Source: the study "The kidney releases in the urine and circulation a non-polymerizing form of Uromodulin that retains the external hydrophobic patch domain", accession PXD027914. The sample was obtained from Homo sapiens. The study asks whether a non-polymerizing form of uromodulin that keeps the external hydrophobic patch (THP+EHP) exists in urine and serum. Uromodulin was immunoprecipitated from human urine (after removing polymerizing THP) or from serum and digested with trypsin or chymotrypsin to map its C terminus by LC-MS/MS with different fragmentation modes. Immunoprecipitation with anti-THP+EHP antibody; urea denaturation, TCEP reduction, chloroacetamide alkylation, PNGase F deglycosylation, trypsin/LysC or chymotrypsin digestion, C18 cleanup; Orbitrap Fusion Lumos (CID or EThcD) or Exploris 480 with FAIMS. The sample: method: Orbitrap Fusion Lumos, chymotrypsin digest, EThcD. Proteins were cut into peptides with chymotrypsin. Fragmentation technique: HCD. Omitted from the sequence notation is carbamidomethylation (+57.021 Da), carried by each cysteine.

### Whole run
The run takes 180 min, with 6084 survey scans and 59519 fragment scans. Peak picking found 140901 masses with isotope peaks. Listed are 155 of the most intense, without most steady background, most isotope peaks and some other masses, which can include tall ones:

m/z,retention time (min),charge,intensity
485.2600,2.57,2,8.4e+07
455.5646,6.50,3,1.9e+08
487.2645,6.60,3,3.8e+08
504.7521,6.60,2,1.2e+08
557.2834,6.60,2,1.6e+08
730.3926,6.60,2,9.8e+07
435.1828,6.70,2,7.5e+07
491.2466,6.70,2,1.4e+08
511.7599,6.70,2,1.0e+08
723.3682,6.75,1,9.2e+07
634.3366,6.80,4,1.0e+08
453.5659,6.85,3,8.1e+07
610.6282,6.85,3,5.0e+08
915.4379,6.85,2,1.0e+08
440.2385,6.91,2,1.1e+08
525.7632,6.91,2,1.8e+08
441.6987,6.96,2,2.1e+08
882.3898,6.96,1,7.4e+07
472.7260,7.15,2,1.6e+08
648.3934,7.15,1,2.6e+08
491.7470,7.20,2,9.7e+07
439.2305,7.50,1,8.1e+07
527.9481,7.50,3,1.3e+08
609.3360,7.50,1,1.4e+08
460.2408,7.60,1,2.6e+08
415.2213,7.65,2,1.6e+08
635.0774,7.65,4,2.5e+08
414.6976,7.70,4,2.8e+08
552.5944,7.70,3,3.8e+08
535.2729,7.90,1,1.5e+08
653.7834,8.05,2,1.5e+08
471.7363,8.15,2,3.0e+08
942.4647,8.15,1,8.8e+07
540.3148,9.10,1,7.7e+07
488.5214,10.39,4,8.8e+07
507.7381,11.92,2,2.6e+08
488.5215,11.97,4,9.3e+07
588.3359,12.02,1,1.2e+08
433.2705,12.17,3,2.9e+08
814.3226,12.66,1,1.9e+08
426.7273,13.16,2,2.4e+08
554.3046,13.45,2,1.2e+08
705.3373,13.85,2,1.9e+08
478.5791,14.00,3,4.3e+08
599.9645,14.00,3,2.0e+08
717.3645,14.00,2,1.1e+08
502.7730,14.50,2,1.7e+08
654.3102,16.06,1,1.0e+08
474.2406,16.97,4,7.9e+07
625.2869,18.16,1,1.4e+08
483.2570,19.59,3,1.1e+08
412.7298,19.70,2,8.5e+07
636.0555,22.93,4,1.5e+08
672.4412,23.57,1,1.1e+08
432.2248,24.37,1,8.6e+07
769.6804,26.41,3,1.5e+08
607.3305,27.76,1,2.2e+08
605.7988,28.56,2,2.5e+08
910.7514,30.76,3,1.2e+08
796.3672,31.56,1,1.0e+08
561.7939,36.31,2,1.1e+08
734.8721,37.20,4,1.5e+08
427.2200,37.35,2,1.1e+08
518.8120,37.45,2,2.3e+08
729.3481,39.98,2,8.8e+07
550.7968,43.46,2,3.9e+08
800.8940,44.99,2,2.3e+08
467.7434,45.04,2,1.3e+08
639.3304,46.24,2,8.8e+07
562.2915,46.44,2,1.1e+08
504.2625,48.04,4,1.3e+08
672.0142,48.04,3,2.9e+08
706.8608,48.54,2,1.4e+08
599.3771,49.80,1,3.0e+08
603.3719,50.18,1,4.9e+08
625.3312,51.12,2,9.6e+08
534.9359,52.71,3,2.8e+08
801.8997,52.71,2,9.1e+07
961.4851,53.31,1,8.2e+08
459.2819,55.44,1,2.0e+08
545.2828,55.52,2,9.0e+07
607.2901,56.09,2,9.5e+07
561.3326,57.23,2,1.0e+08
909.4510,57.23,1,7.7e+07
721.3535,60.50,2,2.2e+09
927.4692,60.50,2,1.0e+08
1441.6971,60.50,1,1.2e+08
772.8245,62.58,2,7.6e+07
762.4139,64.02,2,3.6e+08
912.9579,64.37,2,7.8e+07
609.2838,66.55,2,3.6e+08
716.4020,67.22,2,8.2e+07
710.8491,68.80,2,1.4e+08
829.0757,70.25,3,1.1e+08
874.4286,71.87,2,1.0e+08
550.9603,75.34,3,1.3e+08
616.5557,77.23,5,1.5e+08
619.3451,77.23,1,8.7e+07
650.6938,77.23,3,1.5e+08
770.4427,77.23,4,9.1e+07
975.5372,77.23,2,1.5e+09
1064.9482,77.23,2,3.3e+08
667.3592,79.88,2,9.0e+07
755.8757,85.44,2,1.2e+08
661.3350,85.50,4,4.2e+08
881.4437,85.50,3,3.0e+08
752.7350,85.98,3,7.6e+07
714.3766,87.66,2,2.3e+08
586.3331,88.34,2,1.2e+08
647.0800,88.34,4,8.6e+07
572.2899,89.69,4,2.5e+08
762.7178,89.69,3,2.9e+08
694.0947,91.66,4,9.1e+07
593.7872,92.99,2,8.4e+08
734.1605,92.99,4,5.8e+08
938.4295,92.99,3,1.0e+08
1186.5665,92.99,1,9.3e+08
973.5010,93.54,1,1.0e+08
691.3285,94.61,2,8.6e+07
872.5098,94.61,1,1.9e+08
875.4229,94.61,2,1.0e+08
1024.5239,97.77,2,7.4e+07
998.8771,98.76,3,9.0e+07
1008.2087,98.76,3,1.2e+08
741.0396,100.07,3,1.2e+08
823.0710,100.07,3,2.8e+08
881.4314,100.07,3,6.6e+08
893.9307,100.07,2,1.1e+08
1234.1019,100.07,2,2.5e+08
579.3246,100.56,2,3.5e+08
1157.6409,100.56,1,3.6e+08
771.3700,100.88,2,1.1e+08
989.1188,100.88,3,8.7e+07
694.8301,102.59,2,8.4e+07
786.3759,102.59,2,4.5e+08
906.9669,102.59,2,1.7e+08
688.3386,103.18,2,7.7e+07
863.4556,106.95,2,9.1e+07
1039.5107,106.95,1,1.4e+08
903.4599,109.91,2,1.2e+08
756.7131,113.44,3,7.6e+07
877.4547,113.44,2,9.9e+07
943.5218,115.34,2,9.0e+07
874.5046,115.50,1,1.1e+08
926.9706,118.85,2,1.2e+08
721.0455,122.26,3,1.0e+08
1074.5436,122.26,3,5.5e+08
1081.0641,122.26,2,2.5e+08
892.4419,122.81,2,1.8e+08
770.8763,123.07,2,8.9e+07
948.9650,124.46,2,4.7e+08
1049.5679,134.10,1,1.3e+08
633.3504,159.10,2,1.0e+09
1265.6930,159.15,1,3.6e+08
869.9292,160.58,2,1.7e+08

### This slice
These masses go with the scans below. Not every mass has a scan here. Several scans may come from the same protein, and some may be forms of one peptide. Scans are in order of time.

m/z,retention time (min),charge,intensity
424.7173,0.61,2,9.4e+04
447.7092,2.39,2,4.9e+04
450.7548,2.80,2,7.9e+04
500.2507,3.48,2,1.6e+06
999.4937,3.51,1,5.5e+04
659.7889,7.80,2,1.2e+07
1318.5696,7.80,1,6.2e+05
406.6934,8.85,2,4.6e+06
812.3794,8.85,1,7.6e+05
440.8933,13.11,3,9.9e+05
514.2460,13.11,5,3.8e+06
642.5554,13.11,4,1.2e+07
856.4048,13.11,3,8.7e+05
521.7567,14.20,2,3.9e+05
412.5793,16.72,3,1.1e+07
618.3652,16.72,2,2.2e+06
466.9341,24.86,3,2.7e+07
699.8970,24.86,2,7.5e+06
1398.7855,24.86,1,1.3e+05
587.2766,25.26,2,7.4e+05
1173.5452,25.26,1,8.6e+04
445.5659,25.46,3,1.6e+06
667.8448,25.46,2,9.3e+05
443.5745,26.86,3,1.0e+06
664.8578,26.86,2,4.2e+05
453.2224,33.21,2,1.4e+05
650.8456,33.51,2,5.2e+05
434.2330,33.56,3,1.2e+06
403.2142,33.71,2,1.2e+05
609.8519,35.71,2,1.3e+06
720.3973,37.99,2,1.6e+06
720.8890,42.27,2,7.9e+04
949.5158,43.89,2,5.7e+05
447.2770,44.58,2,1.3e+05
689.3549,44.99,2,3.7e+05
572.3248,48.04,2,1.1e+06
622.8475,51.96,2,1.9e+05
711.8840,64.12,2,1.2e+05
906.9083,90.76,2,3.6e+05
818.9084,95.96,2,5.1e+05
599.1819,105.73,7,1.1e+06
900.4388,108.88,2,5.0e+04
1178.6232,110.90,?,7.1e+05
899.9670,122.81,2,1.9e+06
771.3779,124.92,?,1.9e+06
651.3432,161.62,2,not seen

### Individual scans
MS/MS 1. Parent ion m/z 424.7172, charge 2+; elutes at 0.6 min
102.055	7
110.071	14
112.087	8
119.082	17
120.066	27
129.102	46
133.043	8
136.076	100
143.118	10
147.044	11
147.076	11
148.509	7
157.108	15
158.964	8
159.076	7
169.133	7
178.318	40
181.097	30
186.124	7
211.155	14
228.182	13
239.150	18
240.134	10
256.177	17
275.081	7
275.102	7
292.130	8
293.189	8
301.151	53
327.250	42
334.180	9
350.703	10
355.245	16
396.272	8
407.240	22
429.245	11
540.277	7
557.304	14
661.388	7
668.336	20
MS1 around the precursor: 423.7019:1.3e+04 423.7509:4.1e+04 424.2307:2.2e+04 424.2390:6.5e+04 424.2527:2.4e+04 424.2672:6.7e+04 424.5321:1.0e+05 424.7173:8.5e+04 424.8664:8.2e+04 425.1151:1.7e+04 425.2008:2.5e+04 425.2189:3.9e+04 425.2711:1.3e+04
Explained peaks:
| m/z | ion |
|---|---|
| 136.076 | imm. Y |
| 147.076 | y1 |
| 275.102 | b2-NH3 |
| 292.130 | b2 |
| 301.151 | y3 |
| 429.245 | y4 |
| 540.277 | y5-NH3 |
| 557.304 | y5 |
| 668.336 | y6-NH3 |
Proposed peptides: {"YQQKPGQ": 0.99}

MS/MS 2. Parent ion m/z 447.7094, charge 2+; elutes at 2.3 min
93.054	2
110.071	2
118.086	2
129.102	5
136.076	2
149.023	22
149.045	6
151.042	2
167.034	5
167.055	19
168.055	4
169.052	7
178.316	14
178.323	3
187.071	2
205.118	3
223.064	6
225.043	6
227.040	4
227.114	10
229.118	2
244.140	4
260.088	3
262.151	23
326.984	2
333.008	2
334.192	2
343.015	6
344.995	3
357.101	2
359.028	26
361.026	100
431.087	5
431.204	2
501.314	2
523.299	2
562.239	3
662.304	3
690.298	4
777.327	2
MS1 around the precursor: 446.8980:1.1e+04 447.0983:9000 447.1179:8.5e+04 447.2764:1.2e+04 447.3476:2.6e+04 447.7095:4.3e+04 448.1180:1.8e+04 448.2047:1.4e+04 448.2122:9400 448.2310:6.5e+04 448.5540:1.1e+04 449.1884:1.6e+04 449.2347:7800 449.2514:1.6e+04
Explained peaks:
| m/z | ion |
|---|---|
| 118.086 | y1 |
| 205.118 | y2 |
| 562.239 | b5 |
| 662.304 | a6 |
| 690.298 | b6 |
| 777.327 | b7 |
Proposed peptides: {"SCRASQSV": 0.55, "another sequence or form": 0.45}

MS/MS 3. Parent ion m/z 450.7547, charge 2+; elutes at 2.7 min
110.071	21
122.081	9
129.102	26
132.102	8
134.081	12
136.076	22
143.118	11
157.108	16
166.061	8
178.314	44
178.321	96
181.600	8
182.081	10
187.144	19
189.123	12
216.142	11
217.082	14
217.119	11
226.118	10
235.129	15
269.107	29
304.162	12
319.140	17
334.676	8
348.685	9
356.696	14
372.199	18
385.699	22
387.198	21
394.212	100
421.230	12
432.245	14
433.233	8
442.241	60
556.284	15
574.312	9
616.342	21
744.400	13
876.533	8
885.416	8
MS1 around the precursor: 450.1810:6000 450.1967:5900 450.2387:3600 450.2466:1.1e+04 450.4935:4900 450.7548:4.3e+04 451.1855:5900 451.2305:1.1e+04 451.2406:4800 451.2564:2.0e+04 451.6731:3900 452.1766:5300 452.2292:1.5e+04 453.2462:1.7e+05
Explained peaks:
| m/z | ion |
|---|---|
| 132.102 | y1 |
| 189.123 | y2 |
| 235.129 | b4²⁺ |
| 356.696 | b6²⁺ |
| 372.199 | b3 |
| 442.241 | p-NH3²⁺ |
| 556.284 | b5 |
| 616.342 | y6 |
| 744.400 | y7 |
Proposed peptides: {"RQSPSRGL": 0.99}

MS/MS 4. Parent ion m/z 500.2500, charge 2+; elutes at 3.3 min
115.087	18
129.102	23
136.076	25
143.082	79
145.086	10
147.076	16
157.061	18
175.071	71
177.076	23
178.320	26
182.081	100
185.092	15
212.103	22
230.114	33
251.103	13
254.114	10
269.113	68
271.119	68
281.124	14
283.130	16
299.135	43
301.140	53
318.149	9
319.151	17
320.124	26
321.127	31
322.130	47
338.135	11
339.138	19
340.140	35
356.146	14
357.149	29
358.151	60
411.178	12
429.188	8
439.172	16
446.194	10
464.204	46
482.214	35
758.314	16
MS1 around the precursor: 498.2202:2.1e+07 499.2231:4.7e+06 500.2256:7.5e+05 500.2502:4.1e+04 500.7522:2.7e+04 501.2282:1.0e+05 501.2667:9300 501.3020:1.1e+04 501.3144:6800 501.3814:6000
Explained peaks:
| m/z | ion |
|---|---|
| 136.076 | imm. Y |
| 182.081 | y1 |
| 758.314 | y7 |
Proposed peptides: {"KISCKGSGY": 0.90}

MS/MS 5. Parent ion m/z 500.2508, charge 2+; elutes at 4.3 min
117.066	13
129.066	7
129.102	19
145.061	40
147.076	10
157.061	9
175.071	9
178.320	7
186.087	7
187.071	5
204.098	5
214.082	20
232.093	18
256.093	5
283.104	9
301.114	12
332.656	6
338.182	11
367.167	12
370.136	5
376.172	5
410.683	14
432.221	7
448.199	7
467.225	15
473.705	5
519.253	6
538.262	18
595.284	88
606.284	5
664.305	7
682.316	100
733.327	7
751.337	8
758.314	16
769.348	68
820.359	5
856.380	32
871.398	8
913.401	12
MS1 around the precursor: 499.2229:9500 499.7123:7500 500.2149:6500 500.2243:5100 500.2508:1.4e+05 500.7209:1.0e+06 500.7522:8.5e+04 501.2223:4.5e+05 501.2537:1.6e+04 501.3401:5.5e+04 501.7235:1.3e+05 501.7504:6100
Explained peaks:
| m/z | ion |
|---|---|
| 758.314 | y7 |
| 871.398 | y8 |
Proposed peptides: {"KISCKGSGY": 0.90}

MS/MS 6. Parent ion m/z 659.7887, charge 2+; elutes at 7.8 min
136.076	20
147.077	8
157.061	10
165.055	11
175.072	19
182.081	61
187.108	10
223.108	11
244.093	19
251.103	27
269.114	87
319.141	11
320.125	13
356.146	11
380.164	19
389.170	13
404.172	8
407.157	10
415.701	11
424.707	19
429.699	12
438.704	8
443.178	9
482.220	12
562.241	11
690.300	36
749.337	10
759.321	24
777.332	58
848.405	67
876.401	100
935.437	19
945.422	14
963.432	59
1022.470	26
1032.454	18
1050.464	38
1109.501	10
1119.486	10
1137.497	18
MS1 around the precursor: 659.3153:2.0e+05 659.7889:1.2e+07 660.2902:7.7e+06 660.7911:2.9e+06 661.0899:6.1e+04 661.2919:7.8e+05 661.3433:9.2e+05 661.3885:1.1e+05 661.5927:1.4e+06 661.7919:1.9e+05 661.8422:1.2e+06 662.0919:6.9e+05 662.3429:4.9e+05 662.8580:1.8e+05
Explained peaks:
| m/z | ion |
|---|---|
| 136.076 | imm. Y |
| 147.077 | SS-CO internal |
| 157.061 | SS-H2O internal |
| 175.072 | SS internal |
| 182.081 | y1 |
| 187.108 | SV internal |
| 251.103 | y2-H2O |
| 269.114 | y2 |
| 356.146 | y3 |
| 380.164 | b7-H2O²⁺ |
| 389.170 | b7²⁺ |
| 404.172 | b3 |
| 429.699 | b8-H2O²⁺ |
| 438.704 | b8²⁺ |
| 443.178 | y4 |
| 482.220 | b9²⁺ |
| 562.241 | b5 |
| 690.300 | b6 |
| 749.337 | a7 |
| 759.321 | b7-H2O |
| 777.332 | b7 |
| 848.405 | a8 |
| 876.401 | b8 |
| 935.437 | a9 |
| 945.422 | b9-H2O |
| 963.432 | b9 |
| 1022.470 | a10 |
| 1032.454 | b10-H2O |
| 1050.464 | b10 |
| 1109.501 | a11 |
| 1119.486 | b11-H2O |
| 1137.497 | b11 |
Proposed peptides: {"SCRASQSVSSSY": 0.99}

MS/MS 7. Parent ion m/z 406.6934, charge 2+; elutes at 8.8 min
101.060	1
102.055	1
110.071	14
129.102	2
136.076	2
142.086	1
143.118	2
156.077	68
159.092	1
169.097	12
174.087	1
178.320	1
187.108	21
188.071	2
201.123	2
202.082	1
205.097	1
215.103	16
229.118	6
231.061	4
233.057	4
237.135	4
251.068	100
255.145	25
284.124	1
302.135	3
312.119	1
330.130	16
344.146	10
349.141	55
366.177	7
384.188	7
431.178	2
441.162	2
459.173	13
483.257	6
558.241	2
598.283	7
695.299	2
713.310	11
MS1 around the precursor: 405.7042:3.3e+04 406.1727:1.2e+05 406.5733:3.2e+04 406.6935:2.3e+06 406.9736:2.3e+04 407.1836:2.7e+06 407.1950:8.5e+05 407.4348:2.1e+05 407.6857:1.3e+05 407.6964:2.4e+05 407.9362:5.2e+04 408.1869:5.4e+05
Explained peaks:
| m/z | ion |
|---|---|
| 102.055 | imm. E |
| 110.071 | imm. H |
| 156.077 | y1 |
| 187.108 | a2 |
| 201.123 | VE-CO internal |
| 215.103 | b2 |
| 229.118 | VE internal |
| 231.061 | DD internal |
| 237.135 | y2-H2O |
| 255.145 | y2 |
| 302.135 | a3 |
| 312.119 | b3-H2O |
| 330.130 | b3 |
| 344.146 | DVE internal |
| 366.177 | y3-H2O |
| 384.188 | y3 |
| 459.173 | DDVE internal |
| 483.257 | y4 |
| 558.241 | b5 |
| 598.283 | y5 |
| 695.299 | y6-H2O |
| 713.310 | y6 |
Proposed peptides: {"VDDVEVH": 0.99}

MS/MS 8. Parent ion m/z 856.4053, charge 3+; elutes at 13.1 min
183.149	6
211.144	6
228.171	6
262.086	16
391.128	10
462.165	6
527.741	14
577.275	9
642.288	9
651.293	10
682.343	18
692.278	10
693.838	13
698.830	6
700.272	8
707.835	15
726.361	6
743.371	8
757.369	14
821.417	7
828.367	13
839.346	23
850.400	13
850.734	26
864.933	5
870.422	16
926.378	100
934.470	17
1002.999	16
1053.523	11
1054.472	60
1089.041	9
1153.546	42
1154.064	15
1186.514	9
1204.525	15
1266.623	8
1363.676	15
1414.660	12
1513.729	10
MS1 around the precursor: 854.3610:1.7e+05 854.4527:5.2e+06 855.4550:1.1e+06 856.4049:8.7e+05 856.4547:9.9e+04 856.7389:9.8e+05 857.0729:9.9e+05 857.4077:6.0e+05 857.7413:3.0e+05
Explained peaks:
| m/z | ion |
|---|---|
| 183.149 | PI-CO internal |
| 211.144 | PI internal |
| 228.171 | VK internal |
| 262.086 | b2 |
| 391.128 | b3 |
| 462.165 | b4 |
| 527.741 | y8²⁺ |
| 577.275 | y9²⁺ |
| 642.288 | b12-H2O²⁺ |
| 651.293 | b12²⁺ |
| 682.343 | y11²⁺ |
| 692.278 | y5 |
| 698.830 | b13-H2O²⁺ |
| 700.272 | b6 |
| 707.835 | b13²⁺ |
| 726.361 | y19³⁺ |
| 757.369 | b14²⁺ |
| 821.417 | b15²⁺ |
| 828.367 | b7 |
| 839.346 | y6 |
| 850.400 | p-H2O³⁺ |
| 850.734 | p-NH3³⁺ |
| 864.933 | b16²⁺ |
| 870.422 | y15²⁺ |
| 926.378 | y7 |
| 934.470 | y16²⁺ |
| 1002.999 | y17²⁺ |
| 1053.523 | y18²⁺ |
| 1054.472 | y8 |
| 1089.041 | y19²⁺ |
| 1153.546 | y9 |
| 1186.514 | b11-H2O |
| 1204.525 | b11 |
| 1266.623 | y10 |
| 1363.676 | y11 |
| 1414.660 | b13 |
| 1513.729 | b14 |
Proposed peptides: {"TCEATHKTSTSPIVKSFNRNEC": 0.99}

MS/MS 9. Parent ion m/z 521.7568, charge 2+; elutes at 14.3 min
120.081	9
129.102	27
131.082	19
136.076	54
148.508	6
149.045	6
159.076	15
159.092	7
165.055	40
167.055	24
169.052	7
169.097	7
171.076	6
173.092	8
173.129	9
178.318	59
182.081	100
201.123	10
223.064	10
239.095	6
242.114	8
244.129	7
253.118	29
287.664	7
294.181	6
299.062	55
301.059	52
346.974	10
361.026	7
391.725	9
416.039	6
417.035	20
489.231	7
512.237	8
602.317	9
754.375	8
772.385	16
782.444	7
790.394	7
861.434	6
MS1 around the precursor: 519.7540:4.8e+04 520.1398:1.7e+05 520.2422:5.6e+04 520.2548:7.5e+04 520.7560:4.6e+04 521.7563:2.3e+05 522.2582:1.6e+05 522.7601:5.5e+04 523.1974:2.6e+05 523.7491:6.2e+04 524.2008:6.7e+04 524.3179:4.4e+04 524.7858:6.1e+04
Explained peaks:
| m/z | ion |
|---|---|
| 131.082 | a2 |
| 136.076 | imm. Y |
| 159.076 | b2 |
| 182.081 | y1 |
| 253.118 | y2 |
| 489.231 | b5 |
| 602.317 | b6 |
| 772.385 | b8-H2O |
| 790.394 | b8 |
| 861.434 | b9 |
Proposed peptides: {"SADKSISTAY": 0.99}

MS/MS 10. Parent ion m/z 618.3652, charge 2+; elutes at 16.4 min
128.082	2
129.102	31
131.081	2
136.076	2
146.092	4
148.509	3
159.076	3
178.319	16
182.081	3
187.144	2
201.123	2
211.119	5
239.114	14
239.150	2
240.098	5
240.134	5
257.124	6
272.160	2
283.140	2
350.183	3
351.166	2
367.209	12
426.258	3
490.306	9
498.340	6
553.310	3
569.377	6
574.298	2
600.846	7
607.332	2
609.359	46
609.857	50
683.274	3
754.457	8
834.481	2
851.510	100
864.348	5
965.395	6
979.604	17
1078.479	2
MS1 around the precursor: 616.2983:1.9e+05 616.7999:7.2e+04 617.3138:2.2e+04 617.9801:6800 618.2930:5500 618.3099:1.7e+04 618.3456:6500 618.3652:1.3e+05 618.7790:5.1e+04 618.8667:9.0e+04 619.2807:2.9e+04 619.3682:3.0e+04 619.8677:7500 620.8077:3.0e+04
Explained peaks:
| m/z | ion |
|---|---|
| 239.114 | b2-H2O |
| 240.098 | b2-NH3 |
| 257.124 | b2 |
| 283.140 | PGQ internal |
| 367.209 | b3-H2O |
| 426.258 | y8²⁺ |
| 490.306 | y9²⁺ |
| 498.340 | y4 |
| 569.377 | y5 |
| 607.332 | PGQAPR internal |
| 609.359 | p-H2O²⁺ |
| 609.857 | p-NH3²⁺ |
| 754.457 | y7 |
| 834.481 | y8-NH3 |
| 851.510 | y8 |
| 979.604 | y9 |
Proposed peptides: {"QQKPGQAPRLL": 0.99}
Another precursor seems to contribute: SALTSDNHGATY (2+), giving b2 159.076, y1 182.081, b3 272.160, y8 864.348, y9 965.395, y10 1078.479

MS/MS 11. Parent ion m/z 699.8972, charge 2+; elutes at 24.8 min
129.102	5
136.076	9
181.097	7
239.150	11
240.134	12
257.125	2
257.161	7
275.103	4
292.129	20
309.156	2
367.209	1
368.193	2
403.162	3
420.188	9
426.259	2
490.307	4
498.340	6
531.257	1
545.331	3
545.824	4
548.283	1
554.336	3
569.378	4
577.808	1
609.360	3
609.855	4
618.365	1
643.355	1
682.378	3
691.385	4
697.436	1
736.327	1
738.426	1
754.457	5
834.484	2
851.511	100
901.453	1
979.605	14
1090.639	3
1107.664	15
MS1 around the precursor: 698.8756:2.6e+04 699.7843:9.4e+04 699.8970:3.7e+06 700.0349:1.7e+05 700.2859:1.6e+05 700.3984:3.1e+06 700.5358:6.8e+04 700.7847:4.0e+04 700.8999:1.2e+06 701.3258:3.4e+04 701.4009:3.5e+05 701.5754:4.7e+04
Relative to scan 10, this peptide measures about 163.06 Da heavier. The peaks in common include scan 10's y4, y5, y7, y8, y8²⁺, y9 and y9²⁺. Moved by the same mass: scan 10's b2 to 420.188 (b3 here).
Explained peaks:
| m/z | ion |
|---|---|
| 136.076 | imm. Y |
| 257.125 | QQ internal |
| 257.161 | QK internal |
| 275.103 | b2-NH3 |
| 292.129 | b2 |
| 403.162 | b3-NH3 |
| 420.188 | b3 |
| 426.259 | y8²⁺ |
| 490.307 | y9²⁺ |
| 498.340 | y4 |
| 531.257 | b4-NH3 |
| 545.824 | y10-NH3²⁺ |
| 548.283 | b4 |
| 554.336 | y10²⁺ |
| 569.378 | y5 |
| 577.808 | b10²⁺ |
| 609.855 | y11-NH3²⁺ |
| 618.365 | y11²⁺ |
| 691.385 | p-NH3²⁺ |
| 697.436 | y6 |
| 754.457 | y7 |
| 834.484 | y8-NH3 |
| 851.511 | y8 |
| 901.453 | b8 |
| 979.605 | y9 |
| 1090.639 | y10-NH3 |
| 1107.664 | y10 |
Proposed peptides: {"YQQKPGQAPRLL": 0.99}

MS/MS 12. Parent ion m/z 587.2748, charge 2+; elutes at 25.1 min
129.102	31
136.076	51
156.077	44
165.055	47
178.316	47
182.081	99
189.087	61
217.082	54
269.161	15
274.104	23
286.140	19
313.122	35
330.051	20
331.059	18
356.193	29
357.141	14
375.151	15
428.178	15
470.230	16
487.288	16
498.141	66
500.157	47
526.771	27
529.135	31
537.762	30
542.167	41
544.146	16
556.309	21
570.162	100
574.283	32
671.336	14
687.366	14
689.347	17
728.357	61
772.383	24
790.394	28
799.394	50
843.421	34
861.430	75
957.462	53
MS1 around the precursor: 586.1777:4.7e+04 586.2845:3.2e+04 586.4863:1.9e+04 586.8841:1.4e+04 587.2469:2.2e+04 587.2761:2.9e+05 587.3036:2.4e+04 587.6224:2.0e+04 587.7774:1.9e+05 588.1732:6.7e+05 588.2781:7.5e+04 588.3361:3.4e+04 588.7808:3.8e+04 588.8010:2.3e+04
Explained peaks:
| m/z | ion |
|---|---|
| 136.076 | imm. Y |
| 182.081 | y1 |
| 313.122 | y2 |
| 487.288 | b5 |
| 556.309 | b6-H2O |
| 671.336 | b7-H2O |
| 689.347 | b7 |
| 772.383 | b8-H2O |
| 790.394 | b8 |
| 843.421 | b9-H2O |
| 861.430 | b9 |
Proposed peptides: {"SSLKASDTAMY": 0.98}
Another precursor seems to contribute: SEGTAGDSLSLH (2+), giving y1 156.077, b2 217.082, y2 269.161, b3 274.104, y3 356.193, b4 375.151, y7 728.357, y8 799.394, y10 957.462

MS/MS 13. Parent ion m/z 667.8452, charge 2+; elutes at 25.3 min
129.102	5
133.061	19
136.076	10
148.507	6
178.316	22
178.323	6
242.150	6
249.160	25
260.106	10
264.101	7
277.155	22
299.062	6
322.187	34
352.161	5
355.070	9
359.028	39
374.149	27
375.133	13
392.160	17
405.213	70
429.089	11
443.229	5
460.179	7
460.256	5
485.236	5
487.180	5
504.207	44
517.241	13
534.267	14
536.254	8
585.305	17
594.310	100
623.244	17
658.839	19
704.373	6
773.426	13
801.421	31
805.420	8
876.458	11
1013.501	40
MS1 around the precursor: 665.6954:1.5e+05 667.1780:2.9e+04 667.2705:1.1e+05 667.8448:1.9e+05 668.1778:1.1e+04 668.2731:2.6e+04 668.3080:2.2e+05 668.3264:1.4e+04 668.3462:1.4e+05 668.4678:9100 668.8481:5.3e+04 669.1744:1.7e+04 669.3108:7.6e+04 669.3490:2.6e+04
Explained peaks:
| m/z | ion |
|---|---|
| 322.187 | y2 |
| 517.241 | y4-NH3 |
| 534.267 | y4 |
| 585.305 | b12²⁺ |
| 658.839 | p-H2O²⁺ |
| 704.373 | y6 |
| 773.426 | a9 |
| 801.421 | b9 |
| 805.420 | y7 |
| 876.458 | y8 |
| 1013.501 | b11 |
Proposed peptides: {"GASSRATGIPDRF": 0.99}

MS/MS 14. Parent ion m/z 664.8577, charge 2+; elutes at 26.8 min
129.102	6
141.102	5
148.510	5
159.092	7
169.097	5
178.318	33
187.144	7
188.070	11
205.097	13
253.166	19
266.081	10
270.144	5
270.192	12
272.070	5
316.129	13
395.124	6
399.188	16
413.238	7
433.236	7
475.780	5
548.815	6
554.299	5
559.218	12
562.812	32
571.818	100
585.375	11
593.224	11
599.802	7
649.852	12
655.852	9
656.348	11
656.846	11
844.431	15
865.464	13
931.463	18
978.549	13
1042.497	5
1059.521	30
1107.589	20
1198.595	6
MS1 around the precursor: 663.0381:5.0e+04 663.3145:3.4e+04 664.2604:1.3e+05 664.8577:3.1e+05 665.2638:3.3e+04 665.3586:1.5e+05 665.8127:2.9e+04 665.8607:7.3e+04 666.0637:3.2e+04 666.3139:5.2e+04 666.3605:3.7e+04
Explained peaks:
| m/z | ion |
|---|---|
| 159.092 | imm. W |
| 205.097 | y1 |
| 253.166 | b2-NH3 |
| 270.192 | b2 |
| 316.129 | y2-H2O |
| 413.238 | b7²⁺ |
| 433.236 | b8-NH3²⁺ |
| 554.299 | b10-NH3²⁺ |
| 562.812 | b10²⁺ |
| 599.802 | y10-NH3²⁺ |
| 655.852 | p-H2O²⁺ |
| 656.348 | p-NH3²⁺ |
| 656.846 | p-NH3²⁺+i |
| 844.431 | y7 |
| 865.464 | b8-NH3 |
| 931.463 | y8 |
| 978.549 | b9-NH3 |
| 1042.497 | y9-NH3 |
| 1059.521 | y9 |
| 1107.589 | b10-NH3 |
| 1198.595 | y10-NH3 |
Proposed peptides: {"IRQSPSRGLEW": 0.99}

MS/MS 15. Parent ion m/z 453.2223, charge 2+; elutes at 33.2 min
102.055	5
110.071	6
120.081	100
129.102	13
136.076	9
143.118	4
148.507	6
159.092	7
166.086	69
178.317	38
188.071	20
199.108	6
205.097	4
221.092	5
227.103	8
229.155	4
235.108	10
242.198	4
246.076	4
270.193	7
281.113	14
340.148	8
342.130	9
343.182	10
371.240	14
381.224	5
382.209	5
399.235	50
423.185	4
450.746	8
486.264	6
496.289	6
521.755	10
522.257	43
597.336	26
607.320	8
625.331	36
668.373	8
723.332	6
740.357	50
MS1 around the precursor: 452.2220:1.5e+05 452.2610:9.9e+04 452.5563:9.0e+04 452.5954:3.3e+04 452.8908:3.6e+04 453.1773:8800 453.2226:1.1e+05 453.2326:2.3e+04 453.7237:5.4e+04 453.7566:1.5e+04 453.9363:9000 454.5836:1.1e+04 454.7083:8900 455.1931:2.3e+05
Explained peaks:
| m/z | ion |
|---|---|
| 102.055 | imm. E |
| 120.081 | imm. F |
| 166.086 | y1 |
| 199.108 | EP-CO internal |
| 227.103 | EP internal |
| 242.198 | a2 |
| 270.193 | b2 |
| 281.113 | y2 |
| 342.130 | PED internal |
| 371.240 | a3 |
| 381.224 | b3-H2O |
| 382.209 | b3-NH3 |
| 399.235 | b3 |
| 496.289 | b4 |
| 597.336 | a5 |
| 607.320 | b5-H2O |
| 625.331 | b5 |
| 723.332 | b6-NH3 |
| 740.357 | b6 |
Proposed peptides: {"RLEPEDF": 0.99}

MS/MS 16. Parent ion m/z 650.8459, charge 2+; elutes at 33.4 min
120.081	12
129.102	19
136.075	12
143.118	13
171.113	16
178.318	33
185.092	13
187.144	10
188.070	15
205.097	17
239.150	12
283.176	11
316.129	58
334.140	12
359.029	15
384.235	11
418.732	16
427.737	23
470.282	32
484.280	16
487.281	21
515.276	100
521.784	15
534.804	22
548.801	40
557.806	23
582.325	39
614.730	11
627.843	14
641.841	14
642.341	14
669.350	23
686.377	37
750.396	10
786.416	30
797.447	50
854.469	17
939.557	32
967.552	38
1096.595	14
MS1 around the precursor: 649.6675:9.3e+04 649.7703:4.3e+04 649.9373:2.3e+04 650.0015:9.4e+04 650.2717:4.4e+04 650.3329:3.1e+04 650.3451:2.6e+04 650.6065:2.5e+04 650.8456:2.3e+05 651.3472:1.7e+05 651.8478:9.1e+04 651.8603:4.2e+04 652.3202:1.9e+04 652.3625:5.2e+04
Explained peaks:
| m/z | ion |
|---|---|
| 143.118 | GL-CO internal |
| 171.113 | GL internal |
| 205.097 | y1 |
| 239.150 | b2-NH3 |
| 283.176 | PGK internal |
| 316.129 | y2-H2O |
| 334.140 | y2 |
| 384.235 | b3 |
| 418.732 | b8-H2O²⁺ |
| 427.737 | b8²⁺ |
| 484.280 | b9²⁺ |
| 487.281 | a4 |
| 515.276 | b4 |
| 548.801 | b10²⁺ |
| 582.325 | PGKGLE internal |
| 641.841 | p-H2O²⁺ |
| 642.341 | p-H2O²⁺+i |
| 669.350 | b6 |
| 786.416 | y7 |
| 797.447 | b7 |
| 854.469 | b8 |
| 939.557 | a9 |
| 967.552 | b9 |
| 1096.595 | b10 |
Proposed peptides: {"VRQMPGKGLEW": 0.99}

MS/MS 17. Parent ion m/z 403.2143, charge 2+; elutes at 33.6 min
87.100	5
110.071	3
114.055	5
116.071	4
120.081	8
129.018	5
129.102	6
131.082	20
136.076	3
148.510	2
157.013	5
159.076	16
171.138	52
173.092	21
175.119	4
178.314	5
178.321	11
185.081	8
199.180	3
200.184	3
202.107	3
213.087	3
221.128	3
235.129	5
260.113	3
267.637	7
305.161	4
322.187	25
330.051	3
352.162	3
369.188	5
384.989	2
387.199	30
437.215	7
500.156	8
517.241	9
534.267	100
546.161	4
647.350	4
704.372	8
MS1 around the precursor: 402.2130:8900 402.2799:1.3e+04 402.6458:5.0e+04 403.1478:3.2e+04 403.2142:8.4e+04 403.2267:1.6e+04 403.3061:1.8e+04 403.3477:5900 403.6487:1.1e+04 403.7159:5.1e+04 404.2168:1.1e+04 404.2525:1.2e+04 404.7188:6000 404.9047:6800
Against scan 13, this peptide measures about 529.26 Da lighter. The peaks in common include that scan's y2, y4 and y6.
Explained peaks:
| m/z | ion |
|---|---|
| 120.081 | imm. F |
| 131.082 | a2 |
| 159.076 | b2 |
| 213.087 | PD internal |
| 267.637 | y4²⁺ |
| 305.161 | y2-NH3 |
| 322.187 | y2 |
| 369.188 | PDR internal |
| 437.215 | y3 |
| 517.241 | y4-NH3 |
| 534.267 | y4 |
| 647.350 | y5 |
| 704.372 | y6 |
Proposed peptides: {"TGIPDRF": 0.99}

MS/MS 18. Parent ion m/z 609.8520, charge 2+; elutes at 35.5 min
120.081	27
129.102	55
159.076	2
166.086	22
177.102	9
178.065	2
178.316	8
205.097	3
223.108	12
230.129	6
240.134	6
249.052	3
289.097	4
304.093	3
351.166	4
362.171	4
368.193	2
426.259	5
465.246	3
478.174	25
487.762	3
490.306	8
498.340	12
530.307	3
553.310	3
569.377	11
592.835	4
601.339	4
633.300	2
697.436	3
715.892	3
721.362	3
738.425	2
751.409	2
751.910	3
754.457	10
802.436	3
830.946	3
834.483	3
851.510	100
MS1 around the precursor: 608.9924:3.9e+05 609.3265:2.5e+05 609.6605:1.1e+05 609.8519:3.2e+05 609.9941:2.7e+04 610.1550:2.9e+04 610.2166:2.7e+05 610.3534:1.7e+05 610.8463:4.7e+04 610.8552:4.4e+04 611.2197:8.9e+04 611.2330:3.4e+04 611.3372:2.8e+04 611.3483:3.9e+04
Against scan 10, this peptide measures about 17.03 Da lighter. Shared peaks include that scan's y4, y5, y7, y8, y8²⁺ and y9²⁺.
Explained peaks:
| m/z | ion |
|---|---|
| 351.166 | b3-NH3 |
| 368.193 | b3 |
| 426.259 | y8²⁺ |
| 465.246 | b4 |
| 487.762 | b9²⁺ |
| 490.306 | y9²⁺ |
| 498.340 | y4 |
| 569.377 | y5 |
| 601.339 | p-NH3²⁺ |
| 633.300 | b6-NH3 |
| 697.436 | y6 |
| 721.362 | b7 |
| 754.457 | y7 |
| 834.483 | y8-NH3 |
| 851.510 | y8 |
Proposed peptides: {"[-17.0265]-QQKPGQAPRLL": 0.99}

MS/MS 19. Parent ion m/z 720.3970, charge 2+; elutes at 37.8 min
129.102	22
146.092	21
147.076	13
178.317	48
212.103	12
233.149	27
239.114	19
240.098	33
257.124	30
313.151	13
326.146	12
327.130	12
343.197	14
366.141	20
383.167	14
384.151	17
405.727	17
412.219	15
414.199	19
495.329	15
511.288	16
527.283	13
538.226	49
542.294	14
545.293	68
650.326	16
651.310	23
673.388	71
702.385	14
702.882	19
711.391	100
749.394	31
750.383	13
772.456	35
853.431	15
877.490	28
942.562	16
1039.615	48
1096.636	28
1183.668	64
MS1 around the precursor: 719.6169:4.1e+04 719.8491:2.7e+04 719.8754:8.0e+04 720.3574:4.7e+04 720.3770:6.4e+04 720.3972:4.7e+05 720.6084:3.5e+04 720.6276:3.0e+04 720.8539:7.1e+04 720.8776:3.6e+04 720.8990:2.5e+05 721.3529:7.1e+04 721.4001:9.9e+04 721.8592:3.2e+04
Explained peaks:
| m/z | ion |
|---|---|
| 212.103 | GPG internal |
| 233.149 | y2 |
| 239.114 | b2-H2O |
| 240.098 | b2-NH3 |
| 257.124 | b2 |
| 313.151 | PSQ internal |
| 326.146 | b3-H2O |
| 327.130 | b3-NH3 |
| 343.197 | y3-H2O |
| 383.167 | b4-H2O |
| 384.151 | b4-NH3 |
| 414.199 | PSQT internal |
| 495.329 | PGLVK internal |
| 527.283 | y5-H2O |
| 538.226 | b6-NH3 |
| 545.293 | y5 |
| 650.326 | b7-H2O |
| 651.310 | b7-NH3 |
| 673.388 | y6 |
| 711.391 | p-H2O²⁺ |
| 749.394 | b8-H2O |
| 750.383 | b8-NH3 |
| 772.456 | y7 |
| 877.490 | b9-H2O |
| 942.562 | y9 |
| 1039.615 | y10 |
| 1096.636 | y11 |
| 1183.668 | y12 |
Proposed peptides: {"QQSGPGLVKPSQTL": 0.99}

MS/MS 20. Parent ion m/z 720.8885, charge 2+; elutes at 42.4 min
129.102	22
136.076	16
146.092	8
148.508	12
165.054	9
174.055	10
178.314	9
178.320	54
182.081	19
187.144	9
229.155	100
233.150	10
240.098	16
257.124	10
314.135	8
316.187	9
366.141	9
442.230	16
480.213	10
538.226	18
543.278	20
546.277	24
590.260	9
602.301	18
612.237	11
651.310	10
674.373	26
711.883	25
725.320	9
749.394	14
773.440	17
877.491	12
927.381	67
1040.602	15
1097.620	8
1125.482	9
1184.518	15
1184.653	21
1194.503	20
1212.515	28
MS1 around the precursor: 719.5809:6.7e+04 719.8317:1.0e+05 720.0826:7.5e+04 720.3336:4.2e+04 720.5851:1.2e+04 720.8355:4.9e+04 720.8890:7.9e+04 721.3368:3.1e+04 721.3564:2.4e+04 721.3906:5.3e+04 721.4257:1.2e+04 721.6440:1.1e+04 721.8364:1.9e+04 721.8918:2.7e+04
Compared with scan 19, the neutral mass is about 0.98 Da heavier. Shared peaks include that scan's b2 and y2. Shifted by that mass: scan 19's y5 to 546.277, y6 to 674.373, y7 to 773.440, y10 to 1040.602, y11 to 1097.620.
Explained peaks:
| m/z | ion |
|---|---|
| 233.150 | y2 |
| 240.098 | b2-NH3 |
| 257.124 | b2 |
| 314.135 | PSQ[+0.9840] internal |
| 442.230 | KPSQ[+0.9840] internal |
| 538.226 | b6-NH3 |
| 546.277 | y5 |
| 651.310 | b7-NH3 |
| 674.373 | y6 |
| 711.883 | p-H2O²⁺ |
| 749.394 | b8-H2O |
| 773.440 | y7 |
| 877.491 | b9-H2O |
| 1040.602 | y10 |
| 1097.620 | y11 |
| 1184.653 | y12 |
Proposed peptides: {"QQSGPGLVKPSQ[+0.9840]TL": 0.95}

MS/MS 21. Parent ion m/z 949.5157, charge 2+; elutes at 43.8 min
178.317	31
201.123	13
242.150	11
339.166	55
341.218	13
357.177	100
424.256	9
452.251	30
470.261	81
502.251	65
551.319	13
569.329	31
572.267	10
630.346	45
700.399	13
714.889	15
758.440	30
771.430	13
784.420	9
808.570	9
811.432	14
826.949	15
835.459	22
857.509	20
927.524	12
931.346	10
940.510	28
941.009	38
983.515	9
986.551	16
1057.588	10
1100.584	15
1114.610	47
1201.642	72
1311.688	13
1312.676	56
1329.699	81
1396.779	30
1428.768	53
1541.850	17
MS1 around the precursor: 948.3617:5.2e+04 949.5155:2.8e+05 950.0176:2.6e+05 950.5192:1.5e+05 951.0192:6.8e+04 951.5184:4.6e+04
Explained peaks:
| m/z | ion |
|---|---|
| 201.123 | a2 |
| 242.150 | QL internal |
| 339.166 | b3-H2O |
| 341.218 | VQL internal |
| 357.177 | b3 |
| 452.251 | b4-H2O |
| 470.261 | b4 |
| 502.251 | y5 |
| 551.319 | b5-H2O |
| 569.329 | b5 |
| 630.346 | y6 |
| 714.889 | y14²⁺ |
| 758.440 | y7 |
| 771.430 | y15²⁺ |
| 784.420 | b7 |
| 826.949 | y16-NH3²⁺ |
| 835.459 | y16²⁺ |
| 857.509 | y8 |
| 940.510 | p-H2O²⁺ |
| 941.009 | p-NH3²⁺ |
| 986.551 | y9 |
| 1057.588 | y10 |
| 1114.610 | y11 |
| 1201.642 | y12 |
| 1311.688 | y13-H2O |
| 1312.676 | y13-NH3 |
| 1329.699 | y13 |
| 1396.779 | b13 |
| 1428.768 | y14 |
| 1541.850 | y15 |
Proposed peptides: {"EVQLVQSGAEVKKPGESL": 0.99}

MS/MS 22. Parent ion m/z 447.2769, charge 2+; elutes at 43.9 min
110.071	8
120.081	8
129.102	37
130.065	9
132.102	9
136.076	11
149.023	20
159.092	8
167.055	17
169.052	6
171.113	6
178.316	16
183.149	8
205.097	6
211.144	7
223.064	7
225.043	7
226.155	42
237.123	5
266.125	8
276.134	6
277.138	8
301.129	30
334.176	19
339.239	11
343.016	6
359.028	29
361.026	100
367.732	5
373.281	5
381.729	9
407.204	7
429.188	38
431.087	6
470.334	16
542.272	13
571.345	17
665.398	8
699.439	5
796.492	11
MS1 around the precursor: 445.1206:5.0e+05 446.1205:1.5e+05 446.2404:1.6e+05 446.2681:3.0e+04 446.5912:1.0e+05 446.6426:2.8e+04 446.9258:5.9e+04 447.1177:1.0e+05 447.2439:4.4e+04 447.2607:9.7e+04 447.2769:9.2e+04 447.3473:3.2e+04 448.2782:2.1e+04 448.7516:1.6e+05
Explained peaks:
| m/z | ion |
|---|---|
| 132.102 | y1 |
| 381.729 | b7²⁺ |
| 571.345 | y5 |
| 699.439 | y6 |
| 796.492 | y7 |
Proposed peptides: {"PPKPKDVL": 0.75, "another sequence or form": 0.25}

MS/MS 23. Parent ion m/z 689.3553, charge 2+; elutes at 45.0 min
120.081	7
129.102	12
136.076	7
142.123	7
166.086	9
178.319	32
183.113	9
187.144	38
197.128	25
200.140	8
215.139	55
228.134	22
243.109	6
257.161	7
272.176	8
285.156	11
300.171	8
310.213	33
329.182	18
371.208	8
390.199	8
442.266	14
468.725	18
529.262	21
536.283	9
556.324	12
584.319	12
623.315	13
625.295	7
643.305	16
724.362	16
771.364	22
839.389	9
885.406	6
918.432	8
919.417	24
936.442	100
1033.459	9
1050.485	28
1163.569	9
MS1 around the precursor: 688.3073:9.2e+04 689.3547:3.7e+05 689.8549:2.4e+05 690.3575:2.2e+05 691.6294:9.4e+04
Explained peaks:
| m/z | ion |
|---|---|
| 120.081 | imm. F |
| 166.086 | y1 |
| 187.144 | a2 |
| 197.128 | b2-H2O |
| 200.140 | IN-CO internal |
| 215.139 | b2 |
| 228.134 | IN internal |
| 243.109 | NQ internal |
| 310.213 | b3-H2O |
| 329.182 | TIN internal |
| 442.266 | b4 |
| 468.725 | y8²⁺ |
| 529.262 | PDTSK internal |
| 536.283 | y4 |
| 623.315 | y5 |
| 643.305 | PDTSKN internal |
| 724.362 | y6 |
| 839.389 | y7 |
| 918.432 | y8-H2O |
| 919.417 | y8-NH3 |
| 936.442 | y8 |
| 1033.459 | y9-NH3 |
| 1050.485 | y9 |
| 1163.569 | y10 |
Proposed peptides: {"ITINPDTSKNQF": 0.99}

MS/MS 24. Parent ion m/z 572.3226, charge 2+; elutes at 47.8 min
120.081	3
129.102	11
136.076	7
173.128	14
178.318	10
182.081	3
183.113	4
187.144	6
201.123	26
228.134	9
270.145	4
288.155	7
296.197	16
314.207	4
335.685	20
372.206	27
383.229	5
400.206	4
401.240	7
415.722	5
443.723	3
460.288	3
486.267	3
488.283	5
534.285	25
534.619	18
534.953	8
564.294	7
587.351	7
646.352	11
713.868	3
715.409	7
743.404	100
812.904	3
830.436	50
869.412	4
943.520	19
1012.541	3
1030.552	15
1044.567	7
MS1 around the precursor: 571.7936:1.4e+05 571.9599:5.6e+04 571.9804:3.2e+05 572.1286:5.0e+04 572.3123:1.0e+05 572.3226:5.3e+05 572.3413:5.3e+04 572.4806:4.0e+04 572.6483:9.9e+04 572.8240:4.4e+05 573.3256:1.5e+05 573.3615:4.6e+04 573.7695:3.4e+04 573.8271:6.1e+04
Explained peaks:
| m/z | ion |
|---|---|
| 173.128 | a2 |
| 183.113 | b2-H2O |
| 201.123 | b2 |
| 270.145 | SLS-H2O internal |
| 288.155 | SLS internal |
| 296.197 | b3-H2O |
| 314.207 | b3 |
| 372.206 | y7²⁺ |
| 383.229 | b4-H2O |
| 401.240 | b4 |
| 415.722 | y8²⁺ |
| 460.288 | y4 |
| 646.352 | y6 |
| 743.404 | y7 |
| 830.436 | y8 |
| 943.520 | y9 |
| 1012.541 | b10 |
| 1030.552 | y10 |
Proposed peptides: {"LSLSPGERATL": 0.99}

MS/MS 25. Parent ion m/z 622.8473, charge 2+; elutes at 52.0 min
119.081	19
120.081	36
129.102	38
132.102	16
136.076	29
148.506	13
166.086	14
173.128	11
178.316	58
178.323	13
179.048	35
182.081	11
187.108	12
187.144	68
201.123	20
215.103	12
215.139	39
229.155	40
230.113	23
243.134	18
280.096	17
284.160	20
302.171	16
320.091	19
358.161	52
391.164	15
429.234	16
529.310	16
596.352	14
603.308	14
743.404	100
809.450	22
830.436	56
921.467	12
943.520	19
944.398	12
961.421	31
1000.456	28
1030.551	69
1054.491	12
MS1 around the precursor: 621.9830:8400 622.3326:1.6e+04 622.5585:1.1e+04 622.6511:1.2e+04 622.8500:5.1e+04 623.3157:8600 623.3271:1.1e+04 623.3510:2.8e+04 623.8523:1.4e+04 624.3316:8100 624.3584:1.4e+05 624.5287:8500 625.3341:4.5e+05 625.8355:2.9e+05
Against scan 24, the neutral mass is about 101.05 Da heavier. Recurring here: scan 24's y7, y8, y9 and y10. Shifted by that mass: that scan's b2 to 302.171 (b3 here).
Explained peaks:
| m/z | ion |
|---|---|
| 132.102 | y1 |
| 187.144 | a2 |
| 215.139 | b2 |
| 284.160 | b3-H2O |
| 302.171 | b3 |
| 743.404 | y7 |
| 830.436 | y8 |
| 943.520 | y9 |
| 1030.551 | y10 |
Proposed peptides: {"TLSLSPGERATL": 0.90}

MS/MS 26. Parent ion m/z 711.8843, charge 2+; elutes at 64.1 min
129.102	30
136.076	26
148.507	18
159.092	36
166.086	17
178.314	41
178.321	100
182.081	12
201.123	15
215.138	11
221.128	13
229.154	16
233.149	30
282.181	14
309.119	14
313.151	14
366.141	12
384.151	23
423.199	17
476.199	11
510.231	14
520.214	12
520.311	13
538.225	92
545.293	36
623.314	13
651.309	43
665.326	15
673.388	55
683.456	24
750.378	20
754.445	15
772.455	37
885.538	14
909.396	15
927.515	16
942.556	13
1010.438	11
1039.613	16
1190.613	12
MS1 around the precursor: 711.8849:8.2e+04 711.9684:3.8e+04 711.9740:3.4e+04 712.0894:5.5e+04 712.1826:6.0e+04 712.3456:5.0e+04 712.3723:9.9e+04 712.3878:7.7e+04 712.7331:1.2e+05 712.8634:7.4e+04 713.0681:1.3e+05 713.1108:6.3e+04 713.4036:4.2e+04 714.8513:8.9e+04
Relative to scan 19, this peptide measures about 17.03 Da lighter. Recurring here: that scan's y2, y5, y6, y7, y9 and y10.
Explained peaks:
| m/z | ion |
|---|---|
| 215.138 | y2-H2O |
| 233.149 | y2 |
| 309.119 | b3-H2O |
| 313.151 | PSQ internal |
| 366.141 | b4-H2O |
| 384.151 | b4 |
| 510.231 | a6 |
| 520.214 | b6-H2O |
| 520.311 | y10²⁺ |
| 538.225 | b6 |
| 545.293 | y5 |
| 623.314 | a7 |
| 651.309 | b7 |
| 673.388 | y6 |
| 750.378 | b8 |
| 754.445 | y7-H2O |
| 772.455 | y7 |
| 885.538 | y8 |
| 942.556 | y9 |
| 1039.613 | y10 |
| 1190.613 | b12 |
Proposed peptides: {"[-17.0265]-QQSGPGLVKPSQTL": 0.99}

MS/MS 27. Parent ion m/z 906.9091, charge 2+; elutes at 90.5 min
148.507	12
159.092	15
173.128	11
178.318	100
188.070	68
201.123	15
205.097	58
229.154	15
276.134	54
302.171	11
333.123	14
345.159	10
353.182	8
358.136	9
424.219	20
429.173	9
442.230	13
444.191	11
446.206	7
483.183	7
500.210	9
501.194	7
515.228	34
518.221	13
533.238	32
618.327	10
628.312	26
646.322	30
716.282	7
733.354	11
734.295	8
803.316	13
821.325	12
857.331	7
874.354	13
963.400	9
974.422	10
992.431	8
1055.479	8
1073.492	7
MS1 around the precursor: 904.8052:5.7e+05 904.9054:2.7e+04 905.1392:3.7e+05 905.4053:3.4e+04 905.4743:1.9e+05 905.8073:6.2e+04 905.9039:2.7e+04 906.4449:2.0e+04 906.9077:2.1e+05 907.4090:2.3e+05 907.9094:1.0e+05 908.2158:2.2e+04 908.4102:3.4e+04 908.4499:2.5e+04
Explained peaks:
| m/z | ion |
|---|---|
| 159.092 | imm. W |
| 173.128 | a2 |
| 201.123 | b2 |
| 205.097 | y1 |
| 276.134 | y2 |
| 302.171 | b3 |
| 333.123 | TCA internal |
| 345.159 | CAI internal |
| 444.191 | b4-H2O |
| 446.206 | LTCA internal |
| 515.228 | b5-H2O |
| 533.238 | b5 |
| 618.327 | a6 |
| 628.312 | b6-H2O |
| 646.322 | b6 |
| 733.354 | b7 |
| 974.422 | b10-H2O |
| 992.431 | b10 |
| 1073.492 | b11-H2O |
Proposed peptides: {"SLTCAISGDSVSSNSAAW": 0.90}

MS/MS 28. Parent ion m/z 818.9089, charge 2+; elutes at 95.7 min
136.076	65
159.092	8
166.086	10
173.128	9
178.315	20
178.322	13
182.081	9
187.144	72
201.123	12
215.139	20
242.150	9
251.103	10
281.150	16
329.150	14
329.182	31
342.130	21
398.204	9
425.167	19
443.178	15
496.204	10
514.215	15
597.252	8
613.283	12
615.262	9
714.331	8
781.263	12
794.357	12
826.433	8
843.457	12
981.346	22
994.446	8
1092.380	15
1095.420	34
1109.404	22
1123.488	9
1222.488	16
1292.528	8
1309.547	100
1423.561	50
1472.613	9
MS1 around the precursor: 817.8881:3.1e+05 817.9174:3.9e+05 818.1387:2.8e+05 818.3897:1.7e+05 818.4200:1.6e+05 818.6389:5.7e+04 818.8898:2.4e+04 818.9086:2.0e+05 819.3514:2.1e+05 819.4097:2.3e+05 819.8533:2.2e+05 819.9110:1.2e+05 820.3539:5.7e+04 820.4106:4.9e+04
Explained peaks:
| m/z | ion |
|---|---|
| 136.076 | imm. Y |
| 173.128 | a2 |
| 182.081 | y1 |
| 201.123 | b2 |
| 281.150 | y2 |
| 329.182 | b3 |
| 342.130 | PED internal |
| 443.178 | TPED internal |
| 514.215 | PEDTA internal |
| 613.283 | PEDTAV internal |
| 794.357 | y7 |
| 826.433 | b8-NH3 |
| 843.457 | b8 |
Proposed peptides: {"SLQLNSVTPEDTAVY": 0.90}

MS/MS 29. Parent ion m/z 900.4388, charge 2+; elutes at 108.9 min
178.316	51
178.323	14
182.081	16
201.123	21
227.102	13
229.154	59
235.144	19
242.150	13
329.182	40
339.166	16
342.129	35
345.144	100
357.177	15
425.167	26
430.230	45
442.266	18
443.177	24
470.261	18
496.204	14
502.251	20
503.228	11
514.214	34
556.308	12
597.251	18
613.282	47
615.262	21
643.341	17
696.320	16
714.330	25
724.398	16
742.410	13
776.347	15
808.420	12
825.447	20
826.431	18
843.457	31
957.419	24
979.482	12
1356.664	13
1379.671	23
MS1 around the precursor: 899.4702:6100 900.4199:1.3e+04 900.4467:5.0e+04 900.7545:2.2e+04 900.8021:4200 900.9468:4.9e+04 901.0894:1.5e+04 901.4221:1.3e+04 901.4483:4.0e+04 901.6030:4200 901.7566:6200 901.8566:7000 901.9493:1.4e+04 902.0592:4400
Against scan 28, this peptide measures about 163.06 Da heavier. The peaks in common include scan 28's b2, b3, b8 and y1. Shifted by that mass: scan 28's y7 to 957.419 (y8 here).
Explained peaks:
| m/z | ion |
|---|---|
| 182.081 | y1 |
| 201.123 | b2 |
| 329.182 | b3 |
| 342.129 | PED internal |
| 345.144 | y2 |
| 442.266 | b4 |
| 443.177 | TPED internal |
| 514.214 | PEDTA internal |
| 556.308 | b5 |
| 613.282 | PEDTAV internal |
| 643.341 | b6 |
| 724.398 | b7-H2O |
| 742.410 | b7 |
| 825.447 | b8-H2O |
| 826.431 | b8-NH3 |
| 843.457 | b8 |
| 957.419 | y8 |
| 1356.664 | b13 |
Proposed peptides: {"SLQLNSVTPEDTAVYY": 0.99}

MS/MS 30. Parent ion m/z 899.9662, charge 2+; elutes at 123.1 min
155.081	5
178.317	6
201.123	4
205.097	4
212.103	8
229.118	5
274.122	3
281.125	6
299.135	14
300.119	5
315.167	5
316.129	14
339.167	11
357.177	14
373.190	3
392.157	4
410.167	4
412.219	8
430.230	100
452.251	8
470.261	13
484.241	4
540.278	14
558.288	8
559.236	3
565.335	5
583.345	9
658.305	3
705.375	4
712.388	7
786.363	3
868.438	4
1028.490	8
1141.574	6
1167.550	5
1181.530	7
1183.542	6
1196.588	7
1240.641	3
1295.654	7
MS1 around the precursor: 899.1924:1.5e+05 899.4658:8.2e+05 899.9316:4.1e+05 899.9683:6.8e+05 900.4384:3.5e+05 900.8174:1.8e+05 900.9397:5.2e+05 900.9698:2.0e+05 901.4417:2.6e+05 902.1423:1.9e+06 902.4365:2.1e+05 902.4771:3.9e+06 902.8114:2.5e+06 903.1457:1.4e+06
Explained peaks: -
Proposed peptides: none found

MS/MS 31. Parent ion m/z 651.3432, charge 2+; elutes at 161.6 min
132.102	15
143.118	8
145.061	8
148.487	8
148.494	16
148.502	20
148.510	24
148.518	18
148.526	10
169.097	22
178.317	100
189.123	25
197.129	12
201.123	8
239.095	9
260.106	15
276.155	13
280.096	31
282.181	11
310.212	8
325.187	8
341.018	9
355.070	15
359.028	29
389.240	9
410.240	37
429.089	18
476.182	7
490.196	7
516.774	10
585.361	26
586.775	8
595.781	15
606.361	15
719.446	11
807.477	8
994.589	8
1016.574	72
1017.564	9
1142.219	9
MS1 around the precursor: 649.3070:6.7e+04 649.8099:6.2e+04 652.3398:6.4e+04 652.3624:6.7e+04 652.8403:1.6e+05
Explained peaks: -
Proposed peptides: no peptide assigned

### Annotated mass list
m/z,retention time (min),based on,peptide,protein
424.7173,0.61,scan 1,YQQKPGQ,IGKV3-20 (or a close relative)
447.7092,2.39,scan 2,SCRASQSV (uncertain),"IGKV3-20 (or a close relative), if the peptide is right"
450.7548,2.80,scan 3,RQSPSRGL,IGHV6-1
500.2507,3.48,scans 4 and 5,KISCKGSGY,IGHV5-51
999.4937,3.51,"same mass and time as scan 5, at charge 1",KISCKGSGY,IGHV5-51
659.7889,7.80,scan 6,SCRASQSVSSSY,IGKV3-20 (or a close relative)
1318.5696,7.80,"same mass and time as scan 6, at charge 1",SCRASQSVSSSY,IGKV3-20 (or a close relative)
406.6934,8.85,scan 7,VDDVEVH,-
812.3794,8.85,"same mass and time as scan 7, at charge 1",VDDVEVH,-
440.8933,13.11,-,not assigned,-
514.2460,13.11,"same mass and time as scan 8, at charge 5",TCEATHKTSTSPIVKSFNRNEC,-
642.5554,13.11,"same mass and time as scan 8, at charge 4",TCEATHKTSTSPIVKSFNRNEC,-
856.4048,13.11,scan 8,TCEATHKTSTSPIVKSFNRNEC,-
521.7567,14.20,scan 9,SADKSISTAY,IGHV5-51 (or a close relative)
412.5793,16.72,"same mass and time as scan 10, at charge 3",QQKPGQAPRLL,IGKV3-20 (or a close relative)
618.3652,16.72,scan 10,QQKPGQAPRLL,IGKV3-20 (or a close relative)
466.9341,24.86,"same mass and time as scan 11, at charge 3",YQQKPGQAPRLL,IGKV3-20 (or a close relative)
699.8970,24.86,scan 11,YQQKPGQAPRLL,IGKV3-20 (or a close relative)
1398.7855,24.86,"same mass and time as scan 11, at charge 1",YQQKPGQAPRLL,IGKV3-20 (or a close relative)
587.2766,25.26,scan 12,SSLKASDTAMY,IGHV5-51 (or a close relative)
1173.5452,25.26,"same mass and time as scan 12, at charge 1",SSLKASDTAMY,IGHV5-51 (or a close relative)
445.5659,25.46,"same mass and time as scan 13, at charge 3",GASSRATGIPDRF,IGKV3-20
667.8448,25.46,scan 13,GASSRATGIPDRF,IGKV3-20
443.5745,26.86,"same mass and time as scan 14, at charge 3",IRQSPSRGLEW,IGHV6-1
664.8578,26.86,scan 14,IRQSPSRGLEW,IGHV6-1
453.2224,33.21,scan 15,RLEPEDF,IGKV3-20 (or a close relative)
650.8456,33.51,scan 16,VRQMPGKGLEW,IGHV5-51 (or a close relative)
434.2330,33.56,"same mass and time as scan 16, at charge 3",VRQMPGKGLEW,IGHV5-51 (or a close relative)
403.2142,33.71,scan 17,TGIPDRF,IGKV3-20 (or a close relative)
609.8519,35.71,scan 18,[-17.0265]-QQKPGQAPRLL,IGKV3-20 (or a close relative)
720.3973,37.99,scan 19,QQSGPGLVKPSQTL,IGHV6-1
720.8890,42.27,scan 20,QQSGPGLVKPSQ[+0.9840]TL,IGHV6-1
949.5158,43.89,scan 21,EVQLVQSGAEVKKPGESL,IGHV5-51 (or a close relative)
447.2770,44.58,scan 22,PPKPKDVL (uncertain),-
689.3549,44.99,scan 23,ITINPDTSKNQF,IGHV6-1
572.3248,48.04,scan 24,LSLSPGERATL,IGKV3-20 (or a close relative)
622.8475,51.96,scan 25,TLSLSPGERATL,IGKV3-20 (or a close relative)
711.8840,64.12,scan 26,[-17.0265]-QQSGPGLVKPSQTL,IGHV6-1
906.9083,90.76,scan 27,SLTCAISGDSVSSNSAAW,IGHV6-1
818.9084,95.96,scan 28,SLQLNSVTPEDTAVY,IGHV6-1
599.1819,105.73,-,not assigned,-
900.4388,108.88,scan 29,SLQLNSVTPEDTAVYY,IGHV6-1
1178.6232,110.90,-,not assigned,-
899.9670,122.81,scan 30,not assigned,-
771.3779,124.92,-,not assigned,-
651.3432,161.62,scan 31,not assigned,-

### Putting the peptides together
- Scans 1, 6, 10, 11, 13, 15, 17, 18, 24 and 25: 9 peptides of Immunoglobulin kappa variable 3-20 (IGKV3-20, P01619). These scans cover residues 30-53, 57-68, 71-83 and 98-104 of its 116 residues. 8 of the peptides could also come from a close relative. Scan 2 may belong here too.
- Scans 3, 14, 19, 20, 23, 26, 27, 28 and 29: 7 peptides of Immunoglobulin heavy variable 6-1 (IGHV6-1, A0A0B4J1U7). These scans cover residues 25-56, 59-69 and 91-118 of its 121 residues.
- Scans 4, 5, 9, 12, 16 and 21: 5 peptides of Immunoglobulin heavy variable 5-51 (IGHV5-51, A0A0C4DH38). These scans cover residues 20-46, 56-66, 90-99 and 103-113 of its 117 residues. 4 of the peptides could also come from a close relative.